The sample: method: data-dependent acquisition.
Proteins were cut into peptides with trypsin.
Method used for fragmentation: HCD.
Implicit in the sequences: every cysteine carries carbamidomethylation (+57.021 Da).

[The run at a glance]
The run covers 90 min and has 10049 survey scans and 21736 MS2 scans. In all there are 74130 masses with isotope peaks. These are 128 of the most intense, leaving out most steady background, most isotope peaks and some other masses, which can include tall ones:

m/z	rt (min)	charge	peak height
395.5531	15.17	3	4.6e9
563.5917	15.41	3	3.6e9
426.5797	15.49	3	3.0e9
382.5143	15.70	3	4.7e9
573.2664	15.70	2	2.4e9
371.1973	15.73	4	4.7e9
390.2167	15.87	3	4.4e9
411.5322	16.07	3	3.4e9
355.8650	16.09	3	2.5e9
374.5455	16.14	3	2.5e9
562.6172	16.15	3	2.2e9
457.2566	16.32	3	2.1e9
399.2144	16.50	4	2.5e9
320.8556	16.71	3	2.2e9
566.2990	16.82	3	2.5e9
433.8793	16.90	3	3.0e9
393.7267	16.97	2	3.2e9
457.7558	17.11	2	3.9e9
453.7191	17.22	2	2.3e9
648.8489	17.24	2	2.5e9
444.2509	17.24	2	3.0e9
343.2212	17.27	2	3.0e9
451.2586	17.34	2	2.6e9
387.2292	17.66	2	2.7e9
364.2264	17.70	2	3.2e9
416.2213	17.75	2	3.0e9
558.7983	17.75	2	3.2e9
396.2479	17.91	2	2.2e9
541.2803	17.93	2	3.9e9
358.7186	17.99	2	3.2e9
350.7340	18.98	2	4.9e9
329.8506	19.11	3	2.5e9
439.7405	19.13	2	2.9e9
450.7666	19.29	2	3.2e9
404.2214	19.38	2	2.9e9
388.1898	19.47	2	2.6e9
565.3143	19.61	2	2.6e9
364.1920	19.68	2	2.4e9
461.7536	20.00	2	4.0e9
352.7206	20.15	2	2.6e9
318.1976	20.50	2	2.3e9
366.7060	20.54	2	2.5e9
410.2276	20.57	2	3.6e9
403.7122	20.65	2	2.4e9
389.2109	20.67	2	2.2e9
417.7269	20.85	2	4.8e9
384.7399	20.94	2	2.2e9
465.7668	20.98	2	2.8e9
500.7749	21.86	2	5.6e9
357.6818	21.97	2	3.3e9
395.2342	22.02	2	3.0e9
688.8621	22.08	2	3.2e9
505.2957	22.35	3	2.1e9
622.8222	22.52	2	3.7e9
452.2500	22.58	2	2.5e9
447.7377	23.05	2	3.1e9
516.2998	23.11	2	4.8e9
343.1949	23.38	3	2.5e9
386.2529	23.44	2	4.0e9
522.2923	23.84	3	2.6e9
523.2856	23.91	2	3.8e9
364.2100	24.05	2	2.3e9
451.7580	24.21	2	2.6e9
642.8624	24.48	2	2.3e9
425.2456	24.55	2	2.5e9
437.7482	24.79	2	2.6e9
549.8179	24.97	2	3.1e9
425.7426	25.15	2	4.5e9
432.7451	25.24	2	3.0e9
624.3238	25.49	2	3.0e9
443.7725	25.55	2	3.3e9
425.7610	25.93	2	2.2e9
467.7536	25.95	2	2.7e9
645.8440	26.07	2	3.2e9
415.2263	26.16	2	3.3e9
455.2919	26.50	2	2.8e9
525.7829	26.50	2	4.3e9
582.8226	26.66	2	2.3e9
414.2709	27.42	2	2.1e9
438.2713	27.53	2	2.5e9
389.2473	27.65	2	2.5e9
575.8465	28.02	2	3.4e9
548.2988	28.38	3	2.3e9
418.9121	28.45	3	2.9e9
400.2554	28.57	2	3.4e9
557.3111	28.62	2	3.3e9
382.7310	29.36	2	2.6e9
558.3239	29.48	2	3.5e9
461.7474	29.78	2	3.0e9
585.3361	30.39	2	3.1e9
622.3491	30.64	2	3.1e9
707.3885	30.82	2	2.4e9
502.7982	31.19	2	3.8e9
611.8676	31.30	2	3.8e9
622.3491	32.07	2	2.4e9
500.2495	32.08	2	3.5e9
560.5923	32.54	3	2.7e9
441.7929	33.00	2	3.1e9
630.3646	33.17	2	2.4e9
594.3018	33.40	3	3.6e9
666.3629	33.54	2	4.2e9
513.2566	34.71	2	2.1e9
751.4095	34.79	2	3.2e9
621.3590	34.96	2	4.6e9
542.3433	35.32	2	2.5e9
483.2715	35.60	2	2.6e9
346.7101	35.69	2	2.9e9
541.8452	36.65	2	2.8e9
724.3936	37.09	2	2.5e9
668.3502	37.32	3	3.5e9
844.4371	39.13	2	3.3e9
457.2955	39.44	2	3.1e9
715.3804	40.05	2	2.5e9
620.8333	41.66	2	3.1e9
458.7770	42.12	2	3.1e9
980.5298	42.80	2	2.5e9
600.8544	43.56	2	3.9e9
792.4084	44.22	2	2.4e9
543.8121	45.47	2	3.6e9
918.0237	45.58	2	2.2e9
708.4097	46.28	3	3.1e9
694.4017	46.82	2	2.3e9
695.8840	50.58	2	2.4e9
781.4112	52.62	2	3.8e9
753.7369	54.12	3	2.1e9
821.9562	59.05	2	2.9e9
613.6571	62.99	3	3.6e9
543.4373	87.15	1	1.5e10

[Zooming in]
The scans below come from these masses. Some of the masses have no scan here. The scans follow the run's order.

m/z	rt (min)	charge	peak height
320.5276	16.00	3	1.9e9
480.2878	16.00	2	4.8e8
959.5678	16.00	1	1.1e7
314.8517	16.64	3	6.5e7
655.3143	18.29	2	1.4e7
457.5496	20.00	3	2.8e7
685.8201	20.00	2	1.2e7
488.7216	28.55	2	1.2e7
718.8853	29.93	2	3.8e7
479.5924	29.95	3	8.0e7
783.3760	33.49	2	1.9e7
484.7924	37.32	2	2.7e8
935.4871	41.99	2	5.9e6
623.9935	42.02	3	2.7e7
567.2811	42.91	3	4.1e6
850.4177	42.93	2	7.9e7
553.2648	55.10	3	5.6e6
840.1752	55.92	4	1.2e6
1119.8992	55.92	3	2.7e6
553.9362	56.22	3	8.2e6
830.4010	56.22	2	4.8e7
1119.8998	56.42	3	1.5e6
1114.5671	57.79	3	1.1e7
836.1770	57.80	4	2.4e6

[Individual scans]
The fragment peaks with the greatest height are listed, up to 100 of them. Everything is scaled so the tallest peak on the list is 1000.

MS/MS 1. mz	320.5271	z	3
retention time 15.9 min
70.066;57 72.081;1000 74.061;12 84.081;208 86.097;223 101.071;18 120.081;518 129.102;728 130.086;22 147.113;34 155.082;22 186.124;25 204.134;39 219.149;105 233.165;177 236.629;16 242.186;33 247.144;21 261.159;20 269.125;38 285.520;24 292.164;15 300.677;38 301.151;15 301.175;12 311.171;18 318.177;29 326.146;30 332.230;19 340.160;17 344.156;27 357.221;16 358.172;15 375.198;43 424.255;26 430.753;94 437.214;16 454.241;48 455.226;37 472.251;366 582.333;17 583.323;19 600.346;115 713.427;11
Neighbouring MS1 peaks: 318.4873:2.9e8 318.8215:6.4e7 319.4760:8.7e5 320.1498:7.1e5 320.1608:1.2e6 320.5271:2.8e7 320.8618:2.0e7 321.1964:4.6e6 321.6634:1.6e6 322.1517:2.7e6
Best hit: VFIKPGNGK [99%]
Fragment annotation: 70.066: imm(P), 72.081: imm(V), 74.061: y1²⁺, 84.081: imm(K-NH3), 86.097: imm(L/I), 120.081: imm(F), 129.102: y1-H2O, 130.086: y1-NH3, 147.113: y1, 155.082: int(PG), 186.124: y2-H2O, 204.134: y2, 219.149: a2, 233.165: int(FI-CO), 236.629: y5²⁺, 242.186: int(IK), 247.144: b2, 261.159: int(FI), 269.125: int(PGN), 292.164: y6-NH3²⁺, 300.677: y6²⁺, 301.151: y3-NH3, 318.177: y3, 326.146: int(PGNG), 332.230: a3, 357.221: y7²⁺, 358.172: y4-NH3, 375.198: y4, 430.753: y8²⁺, 455.226: y5-NH3, 472.251: y5, 583.323: y6-NH3, 600.346: y6, 713.427: y7

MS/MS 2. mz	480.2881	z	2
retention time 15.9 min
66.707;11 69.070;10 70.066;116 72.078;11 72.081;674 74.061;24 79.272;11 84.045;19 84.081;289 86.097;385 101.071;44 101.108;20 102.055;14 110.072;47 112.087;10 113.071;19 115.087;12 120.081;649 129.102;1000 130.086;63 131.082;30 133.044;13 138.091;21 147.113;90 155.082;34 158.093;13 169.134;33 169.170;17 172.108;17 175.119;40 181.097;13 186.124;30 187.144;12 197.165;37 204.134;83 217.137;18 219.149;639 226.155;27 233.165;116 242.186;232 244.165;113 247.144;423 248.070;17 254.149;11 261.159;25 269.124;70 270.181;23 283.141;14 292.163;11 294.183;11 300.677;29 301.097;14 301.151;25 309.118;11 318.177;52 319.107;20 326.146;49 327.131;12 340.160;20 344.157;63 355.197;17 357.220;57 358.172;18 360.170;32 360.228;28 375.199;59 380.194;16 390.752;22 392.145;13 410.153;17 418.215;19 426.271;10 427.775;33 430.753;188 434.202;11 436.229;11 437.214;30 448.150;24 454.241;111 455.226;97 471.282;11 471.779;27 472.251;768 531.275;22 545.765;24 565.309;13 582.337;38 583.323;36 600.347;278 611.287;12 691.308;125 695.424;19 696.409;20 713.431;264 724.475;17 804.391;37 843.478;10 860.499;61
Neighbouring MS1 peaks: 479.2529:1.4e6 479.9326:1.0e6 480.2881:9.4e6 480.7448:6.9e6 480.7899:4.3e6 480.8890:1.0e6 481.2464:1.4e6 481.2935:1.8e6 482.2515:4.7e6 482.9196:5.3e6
The same neutral mass as scan 1, in a different charge state and at about the same time. The peaks in common include that scan's y3, y4, y5, y6, y6²⁺, y7, y7²⁺ and y8²⁺.
Best hit: VFIKPGNGK [99%]
Fragment annotation: 70.066: imm(P), 72.081: imm(V), 84.081: imm(K-NH3), 86.097: imm(L/I), 101.108: imm(K), 120.081: imm(F), 129.102: y1-H2O, 130.086: y1-NH3, 147.113: y1, 155.082: int(PG), 186.124: y2-H2O, 204.134: y2, 219.149: a2, 226.155: int(KP), 233.165: int(FI-CO), 242.186: int(IK), 247.144: b2, 261.159: int(FI), 269.124: int(PGN), 292.163: y6-NH3²⁺, 300.677: y6²⁺, 301.151: y3-NH3, 318.177: y3, 326.146: int(PGNG), 357.220: y7²⁺, 358.172: y4-NH3, 360.228: b3, 375.199: y4, 430.753: y8²⁺, 455.226: y5-NH3, 471.282: precursor-H2O²⁺, 471.779: precursor-NH3²⁺, 472.251: y5, 583.323: y6-NH3, 600.347: y6, 696.409: y7-NH3, 713.431: y7, 843.478: y8-NH3, 860.499: y8

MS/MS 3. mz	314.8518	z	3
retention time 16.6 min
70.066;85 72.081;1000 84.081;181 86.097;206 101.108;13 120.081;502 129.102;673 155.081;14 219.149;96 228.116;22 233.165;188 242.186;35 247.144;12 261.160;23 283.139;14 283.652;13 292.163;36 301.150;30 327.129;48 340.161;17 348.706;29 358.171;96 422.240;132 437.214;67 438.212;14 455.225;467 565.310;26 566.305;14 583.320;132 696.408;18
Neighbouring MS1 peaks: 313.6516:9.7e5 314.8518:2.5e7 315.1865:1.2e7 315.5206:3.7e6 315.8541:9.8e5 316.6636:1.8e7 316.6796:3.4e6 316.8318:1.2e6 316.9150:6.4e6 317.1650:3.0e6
Relative to scan 1, the neutral mass is about 17.03 Da lighter. Recurring here: scan 1's b2. Moved by the same mass, divided by the ion's charge: scan 1's y3 to 301.150, y4 to 358.171, y5 to 455.225, y5²⁺ to 228.116, y6 to 583.320.
Best hit: VFIKPGN[Ammonia-loss]GK [70%]
Fragment annotation: 70.066: imm(P), 72.081: imm(V), 84.081: imm(K-NH3), 86.097: imm(L/I), 101.108: imm(K), 120.081: imm(F), 129.102: y1-H2O, 155.081: int(PG), 219.149: a2, 228.116: y5²⁺, 233.165: int(FI-CO), 242.186: int(IK), 247.144: b2, 261.160: int(FI), 283.139: y3-H2O, 283.652: y6-NH3²⁺, 292.163: y6²⁺, 301.150: y3, 340.161: y4-H2O, 348.706: y7²⁺, 358.171: y4, 422.240: y8²⁺, 455.225: y5, 583.320: y6, 696.408: y7

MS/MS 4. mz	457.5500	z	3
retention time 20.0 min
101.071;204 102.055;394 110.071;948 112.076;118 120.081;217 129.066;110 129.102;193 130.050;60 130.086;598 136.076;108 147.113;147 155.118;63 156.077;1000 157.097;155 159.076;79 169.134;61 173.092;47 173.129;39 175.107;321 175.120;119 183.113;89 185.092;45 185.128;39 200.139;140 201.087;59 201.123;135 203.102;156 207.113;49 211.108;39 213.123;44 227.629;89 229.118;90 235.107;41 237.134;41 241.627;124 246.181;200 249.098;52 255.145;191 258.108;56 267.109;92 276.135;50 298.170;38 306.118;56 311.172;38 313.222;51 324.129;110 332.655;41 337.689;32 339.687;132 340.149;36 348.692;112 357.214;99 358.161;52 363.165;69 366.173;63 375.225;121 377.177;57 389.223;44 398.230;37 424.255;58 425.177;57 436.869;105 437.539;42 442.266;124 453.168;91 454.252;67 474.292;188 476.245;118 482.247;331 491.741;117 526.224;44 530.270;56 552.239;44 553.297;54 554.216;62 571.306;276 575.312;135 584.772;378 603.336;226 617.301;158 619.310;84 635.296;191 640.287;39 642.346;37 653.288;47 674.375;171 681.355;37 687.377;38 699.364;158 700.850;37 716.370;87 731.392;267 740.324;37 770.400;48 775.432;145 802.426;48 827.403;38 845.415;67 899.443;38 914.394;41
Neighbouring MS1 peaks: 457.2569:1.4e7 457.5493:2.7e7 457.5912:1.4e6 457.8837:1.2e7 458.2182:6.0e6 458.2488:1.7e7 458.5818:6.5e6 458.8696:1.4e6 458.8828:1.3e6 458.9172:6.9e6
Best hit: TTGEHEVSFQVH [99%]
Fragment annotation: 101.071: imm(Q), 102.055: imm(E), 110.071: imm(H), 120.081: imm(F), 156.077: y1, 175.107: a2, 185.092: b2-H2O, 203.102: b2, 237.134: y2-H2O, 255.145: y2, 306.118: int(GEH-H2O), 324.129: int(GEH), 363.165: int(SFQ), 366.173: y3-NH3, 425.177: int(TGEH), 491.741: y8²⁺, 526.224: b5, 530.270: y4, 584.772: y10²⁺, 617.301: y5, 635.296: y11²⁺, 716.370: y6, 827.403: y7-H2O, 845.415: y7

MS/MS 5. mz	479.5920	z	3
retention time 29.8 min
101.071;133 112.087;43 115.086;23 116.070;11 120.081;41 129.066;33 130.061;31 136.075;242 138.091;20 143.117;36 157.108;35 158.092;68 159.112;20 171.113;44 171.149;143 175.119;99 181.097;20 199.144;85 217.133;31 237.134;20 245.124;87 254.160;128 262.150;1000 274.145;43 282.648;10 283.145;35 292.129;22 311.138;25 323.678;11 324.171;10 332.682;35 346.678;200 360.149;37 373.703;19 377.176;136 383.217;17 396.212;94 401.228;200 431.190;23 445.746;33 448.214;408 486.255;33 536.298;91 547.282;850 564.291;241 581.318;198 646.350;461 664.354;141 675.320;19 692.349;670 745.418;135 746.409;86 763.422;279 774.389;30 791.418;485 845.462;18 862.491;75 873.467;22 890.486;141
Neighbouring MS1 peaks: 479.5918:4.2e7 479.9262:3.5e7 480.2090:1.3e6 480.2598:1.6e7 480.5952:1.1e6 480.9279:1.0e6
Best hit: RPFYQVVVADSR [99%]
Fragment annotation: 101.071: imm(Q), 112.087: imm(R-NH3), 120.081: imm(F), 136.075: imm(Y), 143.117: int(VA-CO), 157.108: y1-H2O, 158.092: y1-NH3, 171.113: int(VA), 171.149: int(VV-CO), 175.119: y1, 199.144: int(VV), 237.134: b2-NH3, 245.124: y2-NH3, 254.160: b2, 262.150: y2, 274.145: y5²⁺, 282.648: b4²⁺, 283.145: int(FY-CO), 292.129: int(YQ), 311.138: int(FY), 323.678: y6²⁺, 346.678: b5²⁺, 360.149: y3-NH3, 377.176: y3, 383.217: b3-H2O, 396.212: b6²⁺, 401.228: b3, 431.190: y4-NH3, 445.746: b7²⁺, 448.214: y4, 536.298: a4, 547.282: y5, 564.291: b4, 646.350: y6, 664.354: a5, 675.320: b5-NH3, 692.349: b5, 745.418: y7, 763.422: a6, 774.389: b6-NH3, 791.418: b6, 862.491: a7, 890.486: b7

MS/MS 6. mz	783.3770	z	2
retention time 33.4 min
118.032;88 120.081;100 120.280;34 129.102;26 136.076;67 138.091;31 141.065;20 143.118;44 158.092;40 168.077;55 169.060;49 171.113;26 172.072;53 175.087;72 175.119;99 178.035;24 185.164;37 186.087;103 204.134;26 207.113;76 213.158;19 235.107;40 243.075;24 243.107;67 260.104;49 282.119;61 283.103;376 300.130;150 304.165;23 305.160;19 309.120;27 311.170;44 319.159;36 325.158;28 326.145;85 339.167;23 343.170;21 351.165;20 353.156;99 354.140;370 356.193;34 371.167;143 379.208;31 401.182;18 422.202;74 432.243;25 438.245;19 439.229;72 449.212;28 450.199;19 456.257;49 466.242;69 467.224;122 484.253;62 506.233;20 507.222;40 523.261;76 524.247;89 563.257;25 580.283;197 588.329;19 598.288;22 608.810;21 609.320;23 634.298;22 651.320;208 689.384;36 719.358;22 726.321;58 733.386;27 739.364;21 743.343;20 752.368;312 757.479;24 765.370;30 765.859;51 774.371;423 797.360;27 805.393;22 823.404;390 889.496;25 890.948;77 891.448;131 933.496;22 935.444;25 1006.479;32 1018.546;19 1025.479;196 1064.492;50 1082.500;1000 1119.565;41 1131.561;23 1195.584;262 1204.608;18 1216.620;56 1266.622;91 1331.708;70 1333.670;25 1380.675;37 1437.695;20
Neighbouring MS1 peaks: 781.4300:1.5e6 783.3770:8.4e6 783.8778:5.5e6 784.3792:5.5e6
Best hit: QGNALGWATSGGSGFR [99%]
Fragment annotation: 120.081: imm(F), 143.118: int(LG-CO), 158.092: a2, 168.077: b2-H2O, 169.060: b2-NH3, 171.113: int(LG), 172.072: int(GN), 175.119: y1, 186.087: b2, 243.107: int(GNA), 282.119: b3-H2O, 283.103: b3-NH3, 300.130: b3, 305.160: y2-NH3, 343.170: a4, 353.156: b4-H2O, 354.140: b4-NH3, 356.193: int(GNAL), 371.167: b4, 379.208: y3, 449.212: y4-NH3, 456.257: a5, 466.242: y4, 467.224: b5-NH3, 484.253: b5, 506.233: y5-NH3, 523.261: y5, 524.247: b6-NH3, 563.257: y6-NH3, 580.283: y6, 774.371: precursor-H2O²⁺, 1025.479: y10, 1064.492: y11-H2O, 1082.500: y11, 1195.584: y12, 1266.622: y13, 1380.675: y14, 1437.695: y15

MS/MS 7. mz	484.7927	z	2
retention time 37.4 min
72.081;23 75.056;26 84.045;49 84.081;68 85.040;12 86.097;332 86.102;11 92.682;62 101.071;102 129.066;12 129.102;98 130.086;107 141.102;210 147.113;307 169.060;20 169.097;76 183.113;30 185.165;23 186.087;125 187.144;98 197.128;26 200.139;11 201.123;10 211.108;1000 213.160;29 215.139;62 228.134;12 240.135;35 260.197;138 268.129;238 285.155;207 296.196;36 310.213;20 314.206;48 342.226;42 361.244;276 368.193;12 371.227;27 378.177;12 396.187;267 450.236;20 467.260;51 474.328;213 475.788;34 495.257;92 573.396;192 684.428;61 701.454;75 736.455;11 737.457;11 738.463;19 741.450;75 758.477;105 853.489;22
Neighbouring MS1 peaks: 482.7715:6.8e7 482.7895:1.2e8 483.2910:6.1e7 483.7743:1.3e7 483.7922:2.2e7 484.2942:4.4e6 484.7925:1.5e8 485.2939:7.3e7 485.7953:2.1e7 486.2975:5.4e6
Best hit: IN[Ammonia-loss]GQVITIK [70%]
Fragment annotation: 72.081: imm(V), 84.045: imm(Q-NH3), 84.081: imm(K-NH3), 86.097: imm(L/I), 101.071: imm(Q), 129.102: y1-H2O, 130.086: y1-NH3, 147.113: y1, 183.113: a2, 185.165: int(VI-CO), 186.087: int(GQ), 187.144: int(IT-CO), 197.128: int(IT-H2O), 200.139: int(QV-CO), 211.108: b2, 213.160: int(VI), 215.139: int(IT), 228.134: int(QV), 240.135: a3, 260.197: y2, 268.129: b3, 285.155: int(GQV), 296.196: int(VIT-H2O), 314.206: int(VIT), 342.226: y6-H2O²⁺, 361.244: y3, 368.193: a4, 371.227: y7-NH3²⁺, 378.177: b4-H2O, 396.187: b4, 467.260: a5, 474.328: y4, 475.788: precursor-H2O²⁺, 495.257: b5, 573.396: y5, 684.428: y6-NH3, 701.454: y6, 741.450: y7-NH3, 758.477: y7

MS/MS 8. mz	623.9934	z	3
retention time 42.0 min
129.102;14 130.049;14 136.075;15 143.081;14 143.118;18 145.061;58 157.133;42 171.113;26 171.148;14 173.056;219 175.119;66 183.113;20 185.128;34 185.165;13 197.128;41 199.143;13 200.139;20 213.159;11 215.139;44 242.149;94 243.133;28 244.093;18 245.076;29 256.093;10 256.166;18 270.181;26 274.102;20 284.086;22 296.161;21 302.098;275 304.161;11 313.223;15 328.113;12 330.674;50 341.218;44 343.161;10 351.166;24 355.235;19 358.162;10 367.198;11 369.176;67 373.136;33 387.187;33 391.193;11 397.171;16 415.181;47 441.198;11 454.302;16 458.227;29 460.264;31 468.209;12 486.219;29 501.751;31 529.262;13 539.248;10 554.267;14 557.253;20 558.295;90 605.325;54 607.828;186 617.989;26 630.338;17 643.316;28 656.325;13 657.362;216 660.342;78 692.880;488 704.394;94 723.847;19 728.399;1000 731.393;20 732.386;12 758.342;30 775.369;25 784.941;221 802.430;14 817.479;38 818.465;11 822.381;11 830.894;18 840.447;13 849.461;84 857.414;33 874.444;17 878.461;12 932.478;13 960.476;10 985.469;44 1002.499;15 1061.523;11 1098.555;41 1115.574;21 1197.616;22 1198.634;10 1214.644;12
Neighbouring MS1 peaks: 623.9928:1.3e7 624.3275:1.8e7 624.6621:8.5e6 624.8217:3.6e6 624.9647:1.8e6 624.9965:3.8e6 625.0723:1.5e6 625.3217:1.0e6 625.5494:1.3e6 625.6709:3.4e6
Best hit: GDEIAAVVLQVDAERER [99%]
Fragment annotation: 143.081: int(AA), 143.118: int(AV-CO), 145.061: a2, 157.133: int(IA-CO), 171.113: int(AV), 171.148: int(VV-CO), 173.056: b2, 175.119: y1, 185.128: int(IA), 185.165: int(VL-CO), 199.143: int(VV), 213.159: int(VL), 215.139: int(EI-CO), 242.149: int(LQ), 243.133: int(EI), 245.076: int(DE), 256.166: int(IAA), 270.181: int(AVV), 274.102: a3, 284.086: b3-H2O, 302.098: b3, 304.161: y2, 330.674: y5²⁺, 341.218: int(VLQ), 343.161: int(QVD), 355.235: int(IAAV), 358.162: int(DEI), 387.187: a4, 397.171: b4-H2O, 415.181: b4, 458.227: a5, 460.264: y3, 468.209: b5-H2O, 486.219: b5, 501.751: y8²⁺, 529.262: a6, 539.248: b6-H2O, 557.253: b6, 558.295: y9²⁺, 607.828: y10²⁺, 617.989: precursor-H2O³⁺, 643.316: y5-NH3, 656.325: b7, 657.362: y11²⁺, 660.342: y5, 692.880: y12²⁺, 728.399: y13²⁺, 758.342: y6-NH3, 775.369: y6, 784.941: y14²⁺, 849.461: y15²⁺, 857.414: y7-NH3, 874.444: y7, 985.469: y8-NH3, 1002.499: y8, 1098.555: y9-NH3, 1115.574: y9, 1197.616: y10-NH3, 1214.644: y10
Likely also present: QVSDGVAHIHASFNNTIVTITDR, charge 4, m/z 624.57; its peaks: 391.193: y3, 605.325: y5, 704.394: y6, 817.479: y7

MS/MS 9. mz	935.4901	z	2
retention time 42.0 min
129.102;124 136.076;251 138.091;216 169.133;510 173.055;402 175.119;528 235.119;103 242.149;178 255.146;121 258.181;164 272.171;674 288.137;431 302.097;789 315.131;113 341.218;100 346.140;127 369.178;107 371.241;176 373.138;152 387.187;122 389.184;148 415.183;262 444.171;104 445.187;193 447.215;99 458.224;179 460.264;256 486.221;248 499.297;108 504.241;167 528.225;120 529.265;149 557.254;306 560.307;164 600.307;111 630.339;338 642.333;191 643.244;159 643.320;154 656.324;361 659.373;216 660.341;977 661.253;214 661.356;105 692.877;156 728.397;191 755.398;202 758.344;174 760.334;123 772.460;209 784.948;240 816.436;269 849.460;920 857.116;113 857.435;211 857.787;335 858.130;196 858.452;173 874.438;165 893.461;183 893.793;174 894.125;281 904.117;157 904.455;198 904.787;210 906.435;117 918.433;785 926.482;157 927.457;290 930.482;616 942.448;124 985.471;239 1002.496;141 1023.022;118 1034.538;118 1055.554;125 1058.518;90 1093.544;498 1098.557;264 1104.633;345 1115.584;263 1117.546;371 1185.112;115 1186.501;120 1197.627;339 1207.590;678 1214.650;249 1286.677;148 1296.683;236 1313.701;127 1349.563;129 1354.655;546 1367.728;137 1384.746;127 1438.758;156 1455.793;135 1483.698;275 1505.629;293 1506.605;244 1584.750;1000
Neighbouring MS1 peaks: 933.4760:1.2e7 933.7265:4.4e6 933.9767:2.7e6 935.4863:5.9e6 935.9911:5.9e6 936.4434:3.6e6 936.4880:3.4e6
Same neutral mass as scan 8, at another charge and at about the same time. Recurring here: scan 8's y7, y8, y9, y10, y12²⁺, y13²⁺, y14²⁺ and y15²⁺.
Best hit: GDEIAAVVLQVDAERER [99%]
Fragment annotation: 173.055: b2, 175.119: y1, 242.149: int(AAV), 302.097: b3, 341.218: int(VLQ), 387.187: a4, 415.183: b4, 458.224: a5, 460.264: y3, 486.221: b5, 529.265: a6, 557.254: b6, 642.333: y5-H2O, 643.320: y5-NH3, 656.324: b7, 660.341: y5, 692.877: y12²⁺, 728.397: y13²⁺, 755.398: b8, 758.344: y6-NH3, 784.948: y14²⁺, 849.460: y15²⁺, 874.438: y7, 926.482: precursor-H2O²⁺, 985.471: y8-NH3, 1002.496: y8, 1098.557: y9-NH3, 1115.584: y9, 1197.627: y10-NH3, 1214.650: y10, 1296.683: y11-NH3, 1313.701: y11, 1367.728: y12-NH3, 1384.746: y12, 1438.758: y13-NH3, 1455.793: y13

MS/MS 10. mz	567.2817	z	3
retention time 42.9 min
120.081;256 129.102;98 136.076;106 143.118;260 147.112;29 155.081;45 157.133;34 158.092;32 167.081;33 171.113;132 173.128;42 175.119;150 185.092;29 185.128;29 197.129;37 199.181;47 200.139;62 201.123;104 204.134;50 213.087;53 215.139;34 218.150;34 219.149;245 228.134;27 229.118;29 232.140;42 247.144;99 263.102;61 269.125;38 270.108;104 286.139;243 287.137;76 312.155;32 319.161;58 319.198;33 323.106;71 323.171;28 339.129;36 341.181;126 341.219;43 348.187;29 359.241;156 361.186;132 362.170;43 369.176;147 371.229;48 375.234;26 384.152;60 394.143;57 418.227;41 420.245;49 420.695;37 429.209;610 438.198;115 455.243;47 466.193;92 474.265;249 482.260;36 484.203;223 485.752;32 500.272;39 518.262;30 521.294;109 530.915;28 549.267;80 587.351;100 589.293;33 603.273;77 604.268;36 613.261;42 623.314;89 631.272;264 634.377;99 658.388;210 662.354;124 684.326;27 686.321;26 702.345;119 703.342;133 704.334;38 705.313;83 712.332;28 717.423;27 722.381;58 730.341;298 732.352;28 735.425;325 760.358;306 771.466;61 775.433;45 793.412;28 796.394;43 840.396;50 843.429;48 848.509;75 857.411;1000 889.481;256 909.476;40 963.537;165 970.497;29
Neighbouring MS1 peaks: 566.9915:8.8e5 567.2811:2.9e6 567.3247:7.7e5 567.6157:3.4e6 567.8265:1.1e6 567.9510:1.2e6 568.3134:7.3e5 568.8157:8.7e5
Best hit: PDGVDFVIPGNDDAIR [99%]
Fragment annotation: 120.081: imm(F), 155.081: int(PG), 157.133: int(AI-CO), 158.092: y1-NH3, 175.119: y1, 185.092: a2, 185.128: int(AI), 213.087: b2, 219.149: int(FV-CO), 247.144: int(FV), 263.102: int(DF), 269.125: int(PGN), 270.108: b3, 341.181: a4, 359.241: y3, 362.170: int(VDF), 369.176: b4, 384.152: int(PGND), 420.695: y8-NH3²⁺, 429.209: y8²⁺, 466.193: b5-H2O, 474.265: y4, 484.203: b5, 485.752: y9²⁺, 589.293: y5, 603.273: a6, 613.261: b6-H2O, 631.272: b6, 702.345: a7, 703.342: y6, 712.332: b7-H2O, 730.341: b7, 760.358: y7, 843.429: b8, 857.411: y8, 970.497: y9

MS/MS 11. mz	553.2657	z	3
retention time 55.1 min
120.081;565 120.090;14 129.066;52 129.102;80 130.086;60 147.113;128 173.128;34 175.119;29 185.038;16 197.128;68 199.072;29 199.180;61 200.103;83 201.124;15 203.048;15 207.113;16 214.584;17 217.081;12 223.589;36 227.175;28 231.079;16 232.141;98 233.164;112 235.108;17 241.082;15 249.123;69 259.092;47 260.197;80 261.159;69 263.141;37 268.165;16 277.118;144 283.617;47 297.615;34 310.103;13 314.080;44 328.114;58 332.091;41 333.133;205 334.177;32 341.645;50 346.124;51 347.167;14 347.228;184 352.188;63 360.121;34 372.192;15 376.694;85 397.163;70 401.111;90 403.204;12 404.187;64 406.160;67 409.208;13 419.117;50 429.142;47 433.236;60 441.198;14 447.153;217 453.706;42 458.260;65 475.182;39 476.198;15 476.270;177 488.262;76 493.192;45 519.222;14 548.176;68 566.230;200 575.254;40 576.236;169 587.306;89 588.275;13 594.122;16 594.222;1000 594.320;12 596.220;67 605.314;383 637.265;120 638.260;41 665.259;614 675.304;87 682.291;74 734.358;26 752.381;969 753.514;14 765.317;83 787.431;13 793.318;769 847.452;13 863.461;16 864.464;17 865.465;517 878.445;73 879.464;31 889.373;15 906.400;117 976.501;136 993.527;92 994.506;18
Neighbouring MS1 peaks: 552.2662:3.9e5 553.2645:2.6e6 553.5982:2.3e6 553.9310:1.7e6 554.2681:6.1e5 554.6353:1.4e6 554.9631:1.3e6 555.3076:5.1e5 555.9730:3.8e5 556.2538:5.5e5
Best hit: M[Oxidation]T[Dehydrated]ESFAQLFEESLK [40%] / M[Oxidation]TE[Dehydrated]SFAQLFEESLK [35%] / M[Oxidation]TES[Dehydrated]FAQLFEESLK [15%]
Positional isomers that this scan does not fully resolve.
Fragment annotation, taking the likeliest candidate: 120.081: imm(F), 129.102: y1-H2O, 130.086: y1-NH3, 147.113: y1, 173.128: int(SL-CO), 199.072: int(ES-H2O), 200.103: int(AQ), 201.124: int(SL), 207.113: int(SF-CO), 217.081: int(ES), 231.079: b2, 233.164: int(LF-CO), 235.108: int(SF), 241.082: int(EE-H2O), 249.123: int(FE-CO), 259.092: int(EE), 260.197: y2, 261.159: int(LF), 277.118: int(FE), 328.114: int(EES-H2O), 346.124: int(EES), 347.228: y3, 360.121: b3, 376.694: y6²⁺, 406.160: int(FEE), 429.142: b4-H2O, 433.236: y7²⁺, 447.153: b4, 458.260: y4-H2O, 476.270: y4, 488.262: y8-H2O²⁺, 493.192: int(FEES), 566.230: a5, 587.306: y5-H2O, 594.222: b5, 605.314: y5, 637.265: a6, 665.259: b6, 752.381: y6, 793.318: b7, 847.452: y7-H2O, 865.465: y7, 889.373: b8-NH3, 906.400: b8, 976.501: y8-NH3, 993.527: y8

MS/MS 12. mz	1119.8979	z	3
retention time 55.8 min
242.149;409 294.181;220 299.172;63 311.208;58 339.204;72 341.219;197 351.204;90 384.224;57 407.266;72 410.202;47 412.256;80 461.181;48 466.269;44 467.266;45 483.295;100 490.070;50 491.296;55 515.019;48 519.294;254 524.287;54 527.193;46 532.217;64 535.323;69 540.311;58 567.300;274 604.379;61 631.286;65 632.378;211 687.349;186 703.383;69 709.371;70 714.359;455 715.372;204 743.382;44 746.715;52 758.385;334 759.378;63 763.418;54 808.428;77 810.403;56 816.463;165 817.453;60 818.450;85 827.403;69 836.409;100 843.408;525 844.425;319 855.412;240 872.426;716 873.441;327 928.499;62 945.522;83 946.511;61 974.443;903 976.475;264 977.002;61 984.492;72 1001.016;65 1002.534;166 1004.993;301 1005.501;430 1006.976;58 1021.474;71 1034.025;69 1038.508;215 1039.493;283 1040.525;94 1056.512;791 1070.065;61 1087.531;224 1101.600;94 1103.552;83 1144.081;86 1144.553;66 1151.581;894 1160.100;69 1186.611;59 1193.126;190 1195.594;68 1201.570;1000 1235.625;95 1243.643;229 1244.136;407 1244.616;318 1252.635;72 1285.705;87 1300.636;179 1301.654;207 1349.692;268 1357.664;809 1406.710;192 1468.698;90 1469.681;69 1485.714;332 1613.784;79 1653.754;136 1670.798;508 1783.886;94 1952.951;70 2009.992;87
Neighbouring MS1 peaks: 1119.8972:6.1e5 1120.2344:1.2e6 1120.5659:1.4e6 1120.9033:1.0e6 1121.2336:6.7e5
Best hit: LQVAAGM[Oxidation]ANPSPPVGPALGQQGVNIMEFCK[Acetyl]AF [90%]
Fragment annotation: 242.149: b2, 294.181: int(PPV), 299.172: int(QVA), 339.204: int(GPAL), 341.219: b3, 351.204: int(PPVG), 384.224: int(GVNI), 412.256: b4, 466.269: b5-NH3, 467.266: int(PALGQ), 483.295: b5, 519.294: int(PPVGPA), 535.323: int(PVGPAL), 540.311: b6, 687.349: b7, 758.385: b8, 808.428: b9-CH4SO, 855.412: b9-NH3, 872.426: b9, 976.475: y17²⁺, 1004.993: y18²⁺, 1005.501: y18²⁺ iso1, 1038.508: b11-H2O, 1039.493: b11-NH3, 1056.512: b11, 1151.581: y21²⁺, 1300.636: y24²⁺, 1349.692: b14, 1406.710: b15, 1485.714: y12, 1613.784: y31-H2O²⁺, 1653.754: y14-NH3, 1670.798: y14, 1783.886: y15

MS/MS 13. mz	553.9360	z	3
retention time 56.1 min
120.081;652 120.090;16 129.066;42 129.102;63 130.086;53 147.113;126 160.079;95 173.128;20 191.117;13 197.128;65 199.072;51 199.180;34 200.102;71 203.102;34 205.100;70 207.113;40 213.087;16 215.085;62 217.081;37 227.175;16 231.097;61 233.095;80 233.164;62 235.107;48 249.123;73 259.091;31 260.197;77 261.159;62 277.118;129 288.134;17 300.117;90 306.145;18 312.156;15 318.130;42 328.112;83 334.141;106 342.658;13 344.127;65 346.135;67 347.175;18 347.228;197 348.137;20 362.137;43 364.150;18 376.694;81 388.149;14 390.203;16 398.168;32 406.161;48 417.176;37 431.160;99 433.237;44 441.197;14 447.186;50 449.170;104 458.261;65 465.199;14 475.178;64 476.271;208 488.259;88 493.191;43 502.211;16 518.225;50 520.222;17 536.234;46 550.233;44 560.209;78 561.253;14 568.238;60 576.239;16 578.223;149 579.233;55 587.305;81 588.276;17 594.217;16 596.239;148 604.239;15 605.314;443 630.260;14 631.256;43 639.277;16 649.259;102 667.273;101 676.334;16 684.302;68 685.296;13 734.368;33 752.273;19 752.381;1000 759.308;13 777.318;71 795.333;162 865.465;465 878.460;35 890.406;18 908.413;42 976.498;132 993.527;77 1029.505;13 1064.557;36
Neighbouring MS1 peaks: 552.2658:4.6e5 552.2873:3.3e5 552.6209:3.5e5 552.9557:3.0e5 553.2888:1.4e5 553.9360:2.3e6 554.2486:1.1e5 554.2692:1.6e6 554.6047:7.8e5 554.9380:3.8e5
Best hit: MTESFAQLFEESLK [99%]
Fragment annotation: 120.081: imm(F), 129.102: y1-H2O, 130.086: y1-NH3, 147.113: y1, 199.072: int(ES-H2O), 200.102: int(AQ), 203.102: int(TE-CO), 205.100: a2, 207.113: int(SF-CO), 213.087: int(TE-H2O), 215.085: b2-H2O, 217.081: int(ES), 231.097: int(TE), 233.095: b2, 233.164: int(LF-CO), 235.107: int(SF), 249.123: int(FE-CO), 259.091: int(EE), 260.197: y2, 261.159: int(LF), 277.118: int(FE), 288.134: int(SFA-H2O), 300.117: int(TES-H2O), 306.145: int(SFA), 318.130: int(TES), 334.141: a3, 344.127: b3-H2O, 347.228: y3, 362.137: b3, 364.150: int(ESF), 376.694: y6²⁺, 388.149: int(FEE-H2O), 390.203: int(LFE), 406.161: int(FEE), 431.160: b4-H2O, 433.237: y7²⁺, 449.170: b4, 458.261: y4-H2O, 465.199: int(TESF), 476.271: y4, 488.259: y8-H2O²⁺, 493.191: int(FEES), 578.223: b5-H2O, 587.305: y5-H2O, 596.239: b5, 605.314: y5, 639.277: a6, 649.259: b6-H2O, 667.273: b6, 734.368: y6-H2O, 752.381: y6, 777.318: b7-H2O, 795.333: b7, 865.465: y7, 890.406: b8-H2O, 908.413: b8, 976.498: y8-NH3, 993.527: y8, 1064.557: y9

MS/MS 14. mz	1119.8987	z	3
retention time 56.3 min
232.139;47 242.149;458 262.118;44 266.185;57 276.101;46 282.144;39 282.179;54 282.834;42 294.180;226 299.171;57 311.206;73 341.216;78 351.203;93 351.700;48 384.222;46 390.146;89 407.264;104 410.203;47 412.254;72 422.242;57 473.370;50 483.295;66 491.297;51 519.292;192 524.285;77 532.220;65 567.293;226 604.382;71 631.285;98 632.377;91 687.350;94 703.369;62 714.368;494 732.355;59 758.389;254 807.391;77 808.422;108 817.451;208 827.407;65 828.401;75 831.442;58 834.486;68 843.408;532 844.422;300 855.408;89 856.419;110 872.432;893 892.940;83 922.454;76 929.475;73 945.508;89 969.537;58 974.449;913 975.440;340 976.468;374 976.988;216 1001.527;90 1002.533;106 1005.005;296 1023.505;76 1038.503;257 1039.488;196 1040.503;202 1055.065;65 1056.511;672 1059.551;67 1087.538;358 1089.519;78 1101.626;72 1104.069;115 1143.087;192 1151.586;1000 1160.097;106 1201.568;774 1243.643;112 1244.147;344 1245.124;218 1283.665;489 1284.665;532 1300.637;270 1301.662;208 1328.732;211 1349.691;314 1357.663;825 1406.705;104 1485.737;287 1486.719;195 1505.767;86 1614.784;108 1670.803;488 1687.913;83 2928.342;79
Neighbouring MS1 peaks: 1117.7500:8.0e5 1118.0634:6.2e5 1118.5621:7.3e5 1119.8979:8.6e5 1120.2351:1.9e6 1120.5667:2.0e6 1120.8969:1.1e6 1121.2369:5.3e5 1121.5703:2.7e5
The same precursor as scan 12. Shared peaks include scan 12's b8, b9, b11, b14, b15, y17²⁺, y21²⁺ and y24²⁺.
Best hit: LQVAAGM[Oxidation]ANPSPPVGPALGQQGVNIMEFCK[Acetyl]AF [90%]
Fragment annotation: 242.149: b2, 276.101: int(AGM[Oxidation]), 282.144: int(PSP), 294.180: int(PPV), 299.171: int(QVA), 341.216: b3, 351.203: int(PPVG), 384.222: int(GVNI), 390.146: int(GM[Oxidation]AN), 412.254: b4, 422.242: int(PVGPA), 483.295: b5, 519.292: int(PPVGPA), 687.350: b7, 758.389: b8, 807.391: y13²⁺, 855.408: b9-NH3, 872.432: b9, 976.468: y17²⁺, 1038.503: b11-H2O, 1039.488: b11-NH3, 1056.511: b11, 1151.586: y21²⁺, 1300.637: y24²⁺, 1349.691: b14, 1406.705: b15, 1485.737: b16-H2O, 1486.719: b16-NH3, 1687.913: b18, 2928.342: y28-H2O

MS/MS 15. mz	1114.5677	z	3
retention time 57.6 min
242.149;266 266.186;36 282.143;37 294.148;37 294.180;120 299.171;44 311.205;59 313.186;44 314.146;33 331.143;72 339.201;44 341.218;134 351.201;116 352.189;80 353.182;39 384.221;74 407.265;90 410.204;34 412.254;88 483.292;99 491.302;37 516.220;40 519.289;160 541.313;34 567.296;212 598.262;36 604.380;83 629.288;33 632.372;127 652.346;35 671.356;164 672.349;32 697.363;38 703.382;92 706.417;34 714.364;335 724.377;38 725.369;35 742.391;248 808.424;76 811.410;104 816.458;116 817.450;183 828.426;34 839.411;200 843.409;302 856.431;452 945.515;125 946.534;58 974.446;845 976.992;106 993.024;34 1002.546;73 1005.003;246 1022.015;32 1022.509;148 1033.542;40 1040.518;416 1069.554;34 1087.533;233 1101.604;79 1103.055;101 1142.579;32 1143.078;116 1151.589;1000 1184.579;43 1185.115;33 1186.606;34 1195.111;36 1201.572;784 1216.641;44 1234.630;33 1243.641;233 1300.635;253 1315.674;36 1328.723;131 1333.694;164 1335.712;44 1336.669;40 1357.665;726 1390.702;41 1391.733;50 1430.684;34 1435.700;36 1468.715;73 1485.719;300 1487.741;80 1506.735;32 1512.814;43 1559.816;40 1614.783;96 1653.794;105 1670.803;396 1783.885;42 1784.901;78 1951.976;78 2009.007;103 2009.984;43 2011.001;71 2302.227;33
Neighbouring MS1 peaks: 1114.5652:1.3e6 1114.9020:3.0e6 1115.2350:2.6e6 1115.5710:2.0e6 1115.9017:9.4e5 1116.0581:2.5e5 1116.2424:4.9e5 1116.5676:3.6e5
Compared with scan 12, the neutral mass is about 15.99 Da lighter. Recurring here: that scan's b2, b3, b4, b5, y15, y18²⁺, y21²⁺ and y24²⁺. Shifted by that mass: that scan's b7 to 671.356, b8 to 742.391, b9 to 856.431, b11 to 1040.518, b14 to 1333.694.
Best hit: LQVAAGMANPSPPVGPALGQQGVNIMEFCK[Acetyl]AF [90%]
Fragment annotation: 242.149: b2, 282.143: int(PSP), 294.180: int(PPV), 299.171: int(QVA), 314.146: int(GQQ), 331.143: int(AAGM), 339.201: int(GPAL), 341.218: b3, 351.201: int(PPVG), 384.221: int(GVNI), 412.254: b4, 483.292: b5, 519.289: int(PPVGPA), 671.356: b7, 724.377: b8-H2O, 725.369: b8-NH3, 742.391: b8, 839.411: b9-NH3, 856.431: b9, 1005.003: y18²⁺, 1022.509: b11-H2O, 1040.518: b11, 1103.055: y20²⁺, 1142.579: y21-H2O²⁺, 1143.078: y21-NH3²⁺, 1151.589: y21²⁺, 1195.111: y22²⁺, 1234.630: b13, 1300.635: y24²⁺, 1315.674: b14-H2O, 1333.694: b14, 1390.702: b15, 1487.741: b16, 1614.783: y31²⁺, 1783.885: y15, 1784.901: y15 iso1, 1951.976: y17

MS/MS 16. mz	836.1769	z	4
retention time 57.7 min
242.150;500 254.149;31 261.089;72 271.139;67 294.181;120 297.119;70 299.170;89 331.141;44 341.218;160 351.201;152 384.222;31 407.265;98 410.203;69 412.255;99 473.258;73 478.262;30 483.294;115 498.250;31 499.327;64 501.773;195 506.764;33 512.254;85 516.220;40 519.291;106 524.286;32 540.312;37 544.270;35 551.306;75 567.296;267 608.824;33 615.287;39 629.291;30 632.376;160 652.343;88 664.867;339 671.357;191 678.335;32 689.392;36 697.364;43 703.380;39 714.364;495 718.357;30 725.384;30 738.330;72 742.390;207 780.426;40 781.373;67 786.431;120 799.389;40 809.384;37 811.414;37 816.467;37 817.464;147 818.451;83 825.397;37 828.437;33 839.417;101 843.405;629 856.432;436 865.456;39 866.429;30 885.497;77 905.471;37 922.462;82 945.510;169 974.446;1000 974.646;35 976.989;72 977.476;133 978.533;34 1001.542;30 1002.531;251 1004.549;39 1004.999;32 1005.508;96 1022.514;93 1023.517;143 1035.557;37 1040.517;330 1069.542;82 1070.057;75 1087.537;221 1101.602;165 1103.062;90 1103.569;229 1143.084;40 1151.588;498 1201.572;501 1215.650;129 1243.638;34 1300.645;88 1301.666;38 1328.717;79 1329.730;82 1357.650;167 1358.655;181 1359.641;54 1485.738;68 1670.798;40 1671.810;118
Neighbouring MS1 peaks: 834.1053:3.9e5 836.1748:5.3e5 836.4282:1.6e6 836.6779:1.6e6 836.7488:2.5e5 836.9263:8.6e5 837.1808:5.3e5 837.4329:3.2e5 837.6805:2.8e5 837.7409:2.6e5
Same neutral mass as scan 15, at another charge and at about the same time. The peaks in common include scan 15's b7, b8, b9, b11, y18²⁺, y20²⁺, y21²⁺ and y24²⁺.
Best hit: LQVAAGMANPSPPVGPALGQQGVNIMEFCK[Acetyl]AF [90%]
Fragment annotation: 242.150: b2, 254.149: int(PVG), 271.139: int(GVN), 294.181: int(PPV), 299.170: int(QVA), 341.218: b3, 351.201: int(PPVG), 412.255: b4, 483.294: b5, 519.291: int(PPVGPA), 540.312: b6, 671.357: b7, 742.390: b8, 828.437: a9, 839.417: b9-NH3, 856.432: b9, 1004.999: y18²⁺, 1022.514: b11-H2O, 1040.517: b11, 1103.062: y20²⁺, 1103.569: y20²⁺ iso1, 1151.588: y21²⁺, 1243.638: y23²⁺, 1300.645: y24²⁺, 1357.650: y11, 1358.655: y11 iso1, 1670.798: y14

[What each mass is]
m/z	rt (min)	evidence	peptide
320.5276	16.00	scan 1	VFIKPGNGK
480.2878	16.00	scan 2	VFIKPGNGK
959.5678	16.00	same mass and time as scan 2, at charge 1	VFIKPGNGK
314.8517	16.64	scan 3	VFIKPGN[Ammonia-loss]GK (uncertain)
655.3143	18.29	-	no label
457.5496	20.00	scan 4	TTGEHEVSFQVH
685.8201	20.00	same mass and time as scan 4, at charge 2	TTGEHEVSFQVH
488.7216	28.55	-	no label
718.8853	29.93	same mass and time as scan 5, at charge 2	RPFYQVVVADSR
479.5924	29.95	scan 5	RPFYQVVVADSR
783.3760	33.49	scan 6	QGNALGWATSGGSGFR
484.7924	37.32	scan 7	IN[Ammonia-loss]GQVITIK (uncertain)
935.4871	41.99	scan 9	GDEIAAVVLQVDAERER
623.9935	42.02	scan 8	GDEIAAVVLQVDAERER
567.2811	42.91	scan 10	PDGVDFVIPGNDDAIR
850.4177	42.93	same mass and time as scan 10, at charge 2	PDGVDFVIPGNDDAIR
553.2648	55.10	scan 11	M[Oxidation]T[Dehydrated]ESFAQLFEESLK (site uncertain)
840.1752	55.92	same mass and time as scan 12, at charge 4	LQVAAGM[Oxidation]ANPSPPVGPALGQQGVNIMEFCK[Acetyl]AF
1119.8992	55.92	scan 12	LQVAAGM[Oxidation]ANPSPPVGPALGQQGVNIMEFCK[Acetyl]AF
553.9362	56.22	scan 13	MTESFAQLFEESLK
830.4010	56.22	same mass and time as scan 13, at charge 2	MTESFAQLFEESLK
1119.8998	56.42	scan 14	LQVAAGM[Oxidation]ANPSPPVGPALGQQGVNIMEFCK[Acetyl]AF
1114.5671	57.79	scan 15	LQVAAGMANPSPPVGPALGQQGVNIMEFCK[Acetyl]AF
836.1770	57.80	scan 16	LQVAAGMANPSPPVGPALGQQGVNIMEFCK[Acetyl]AF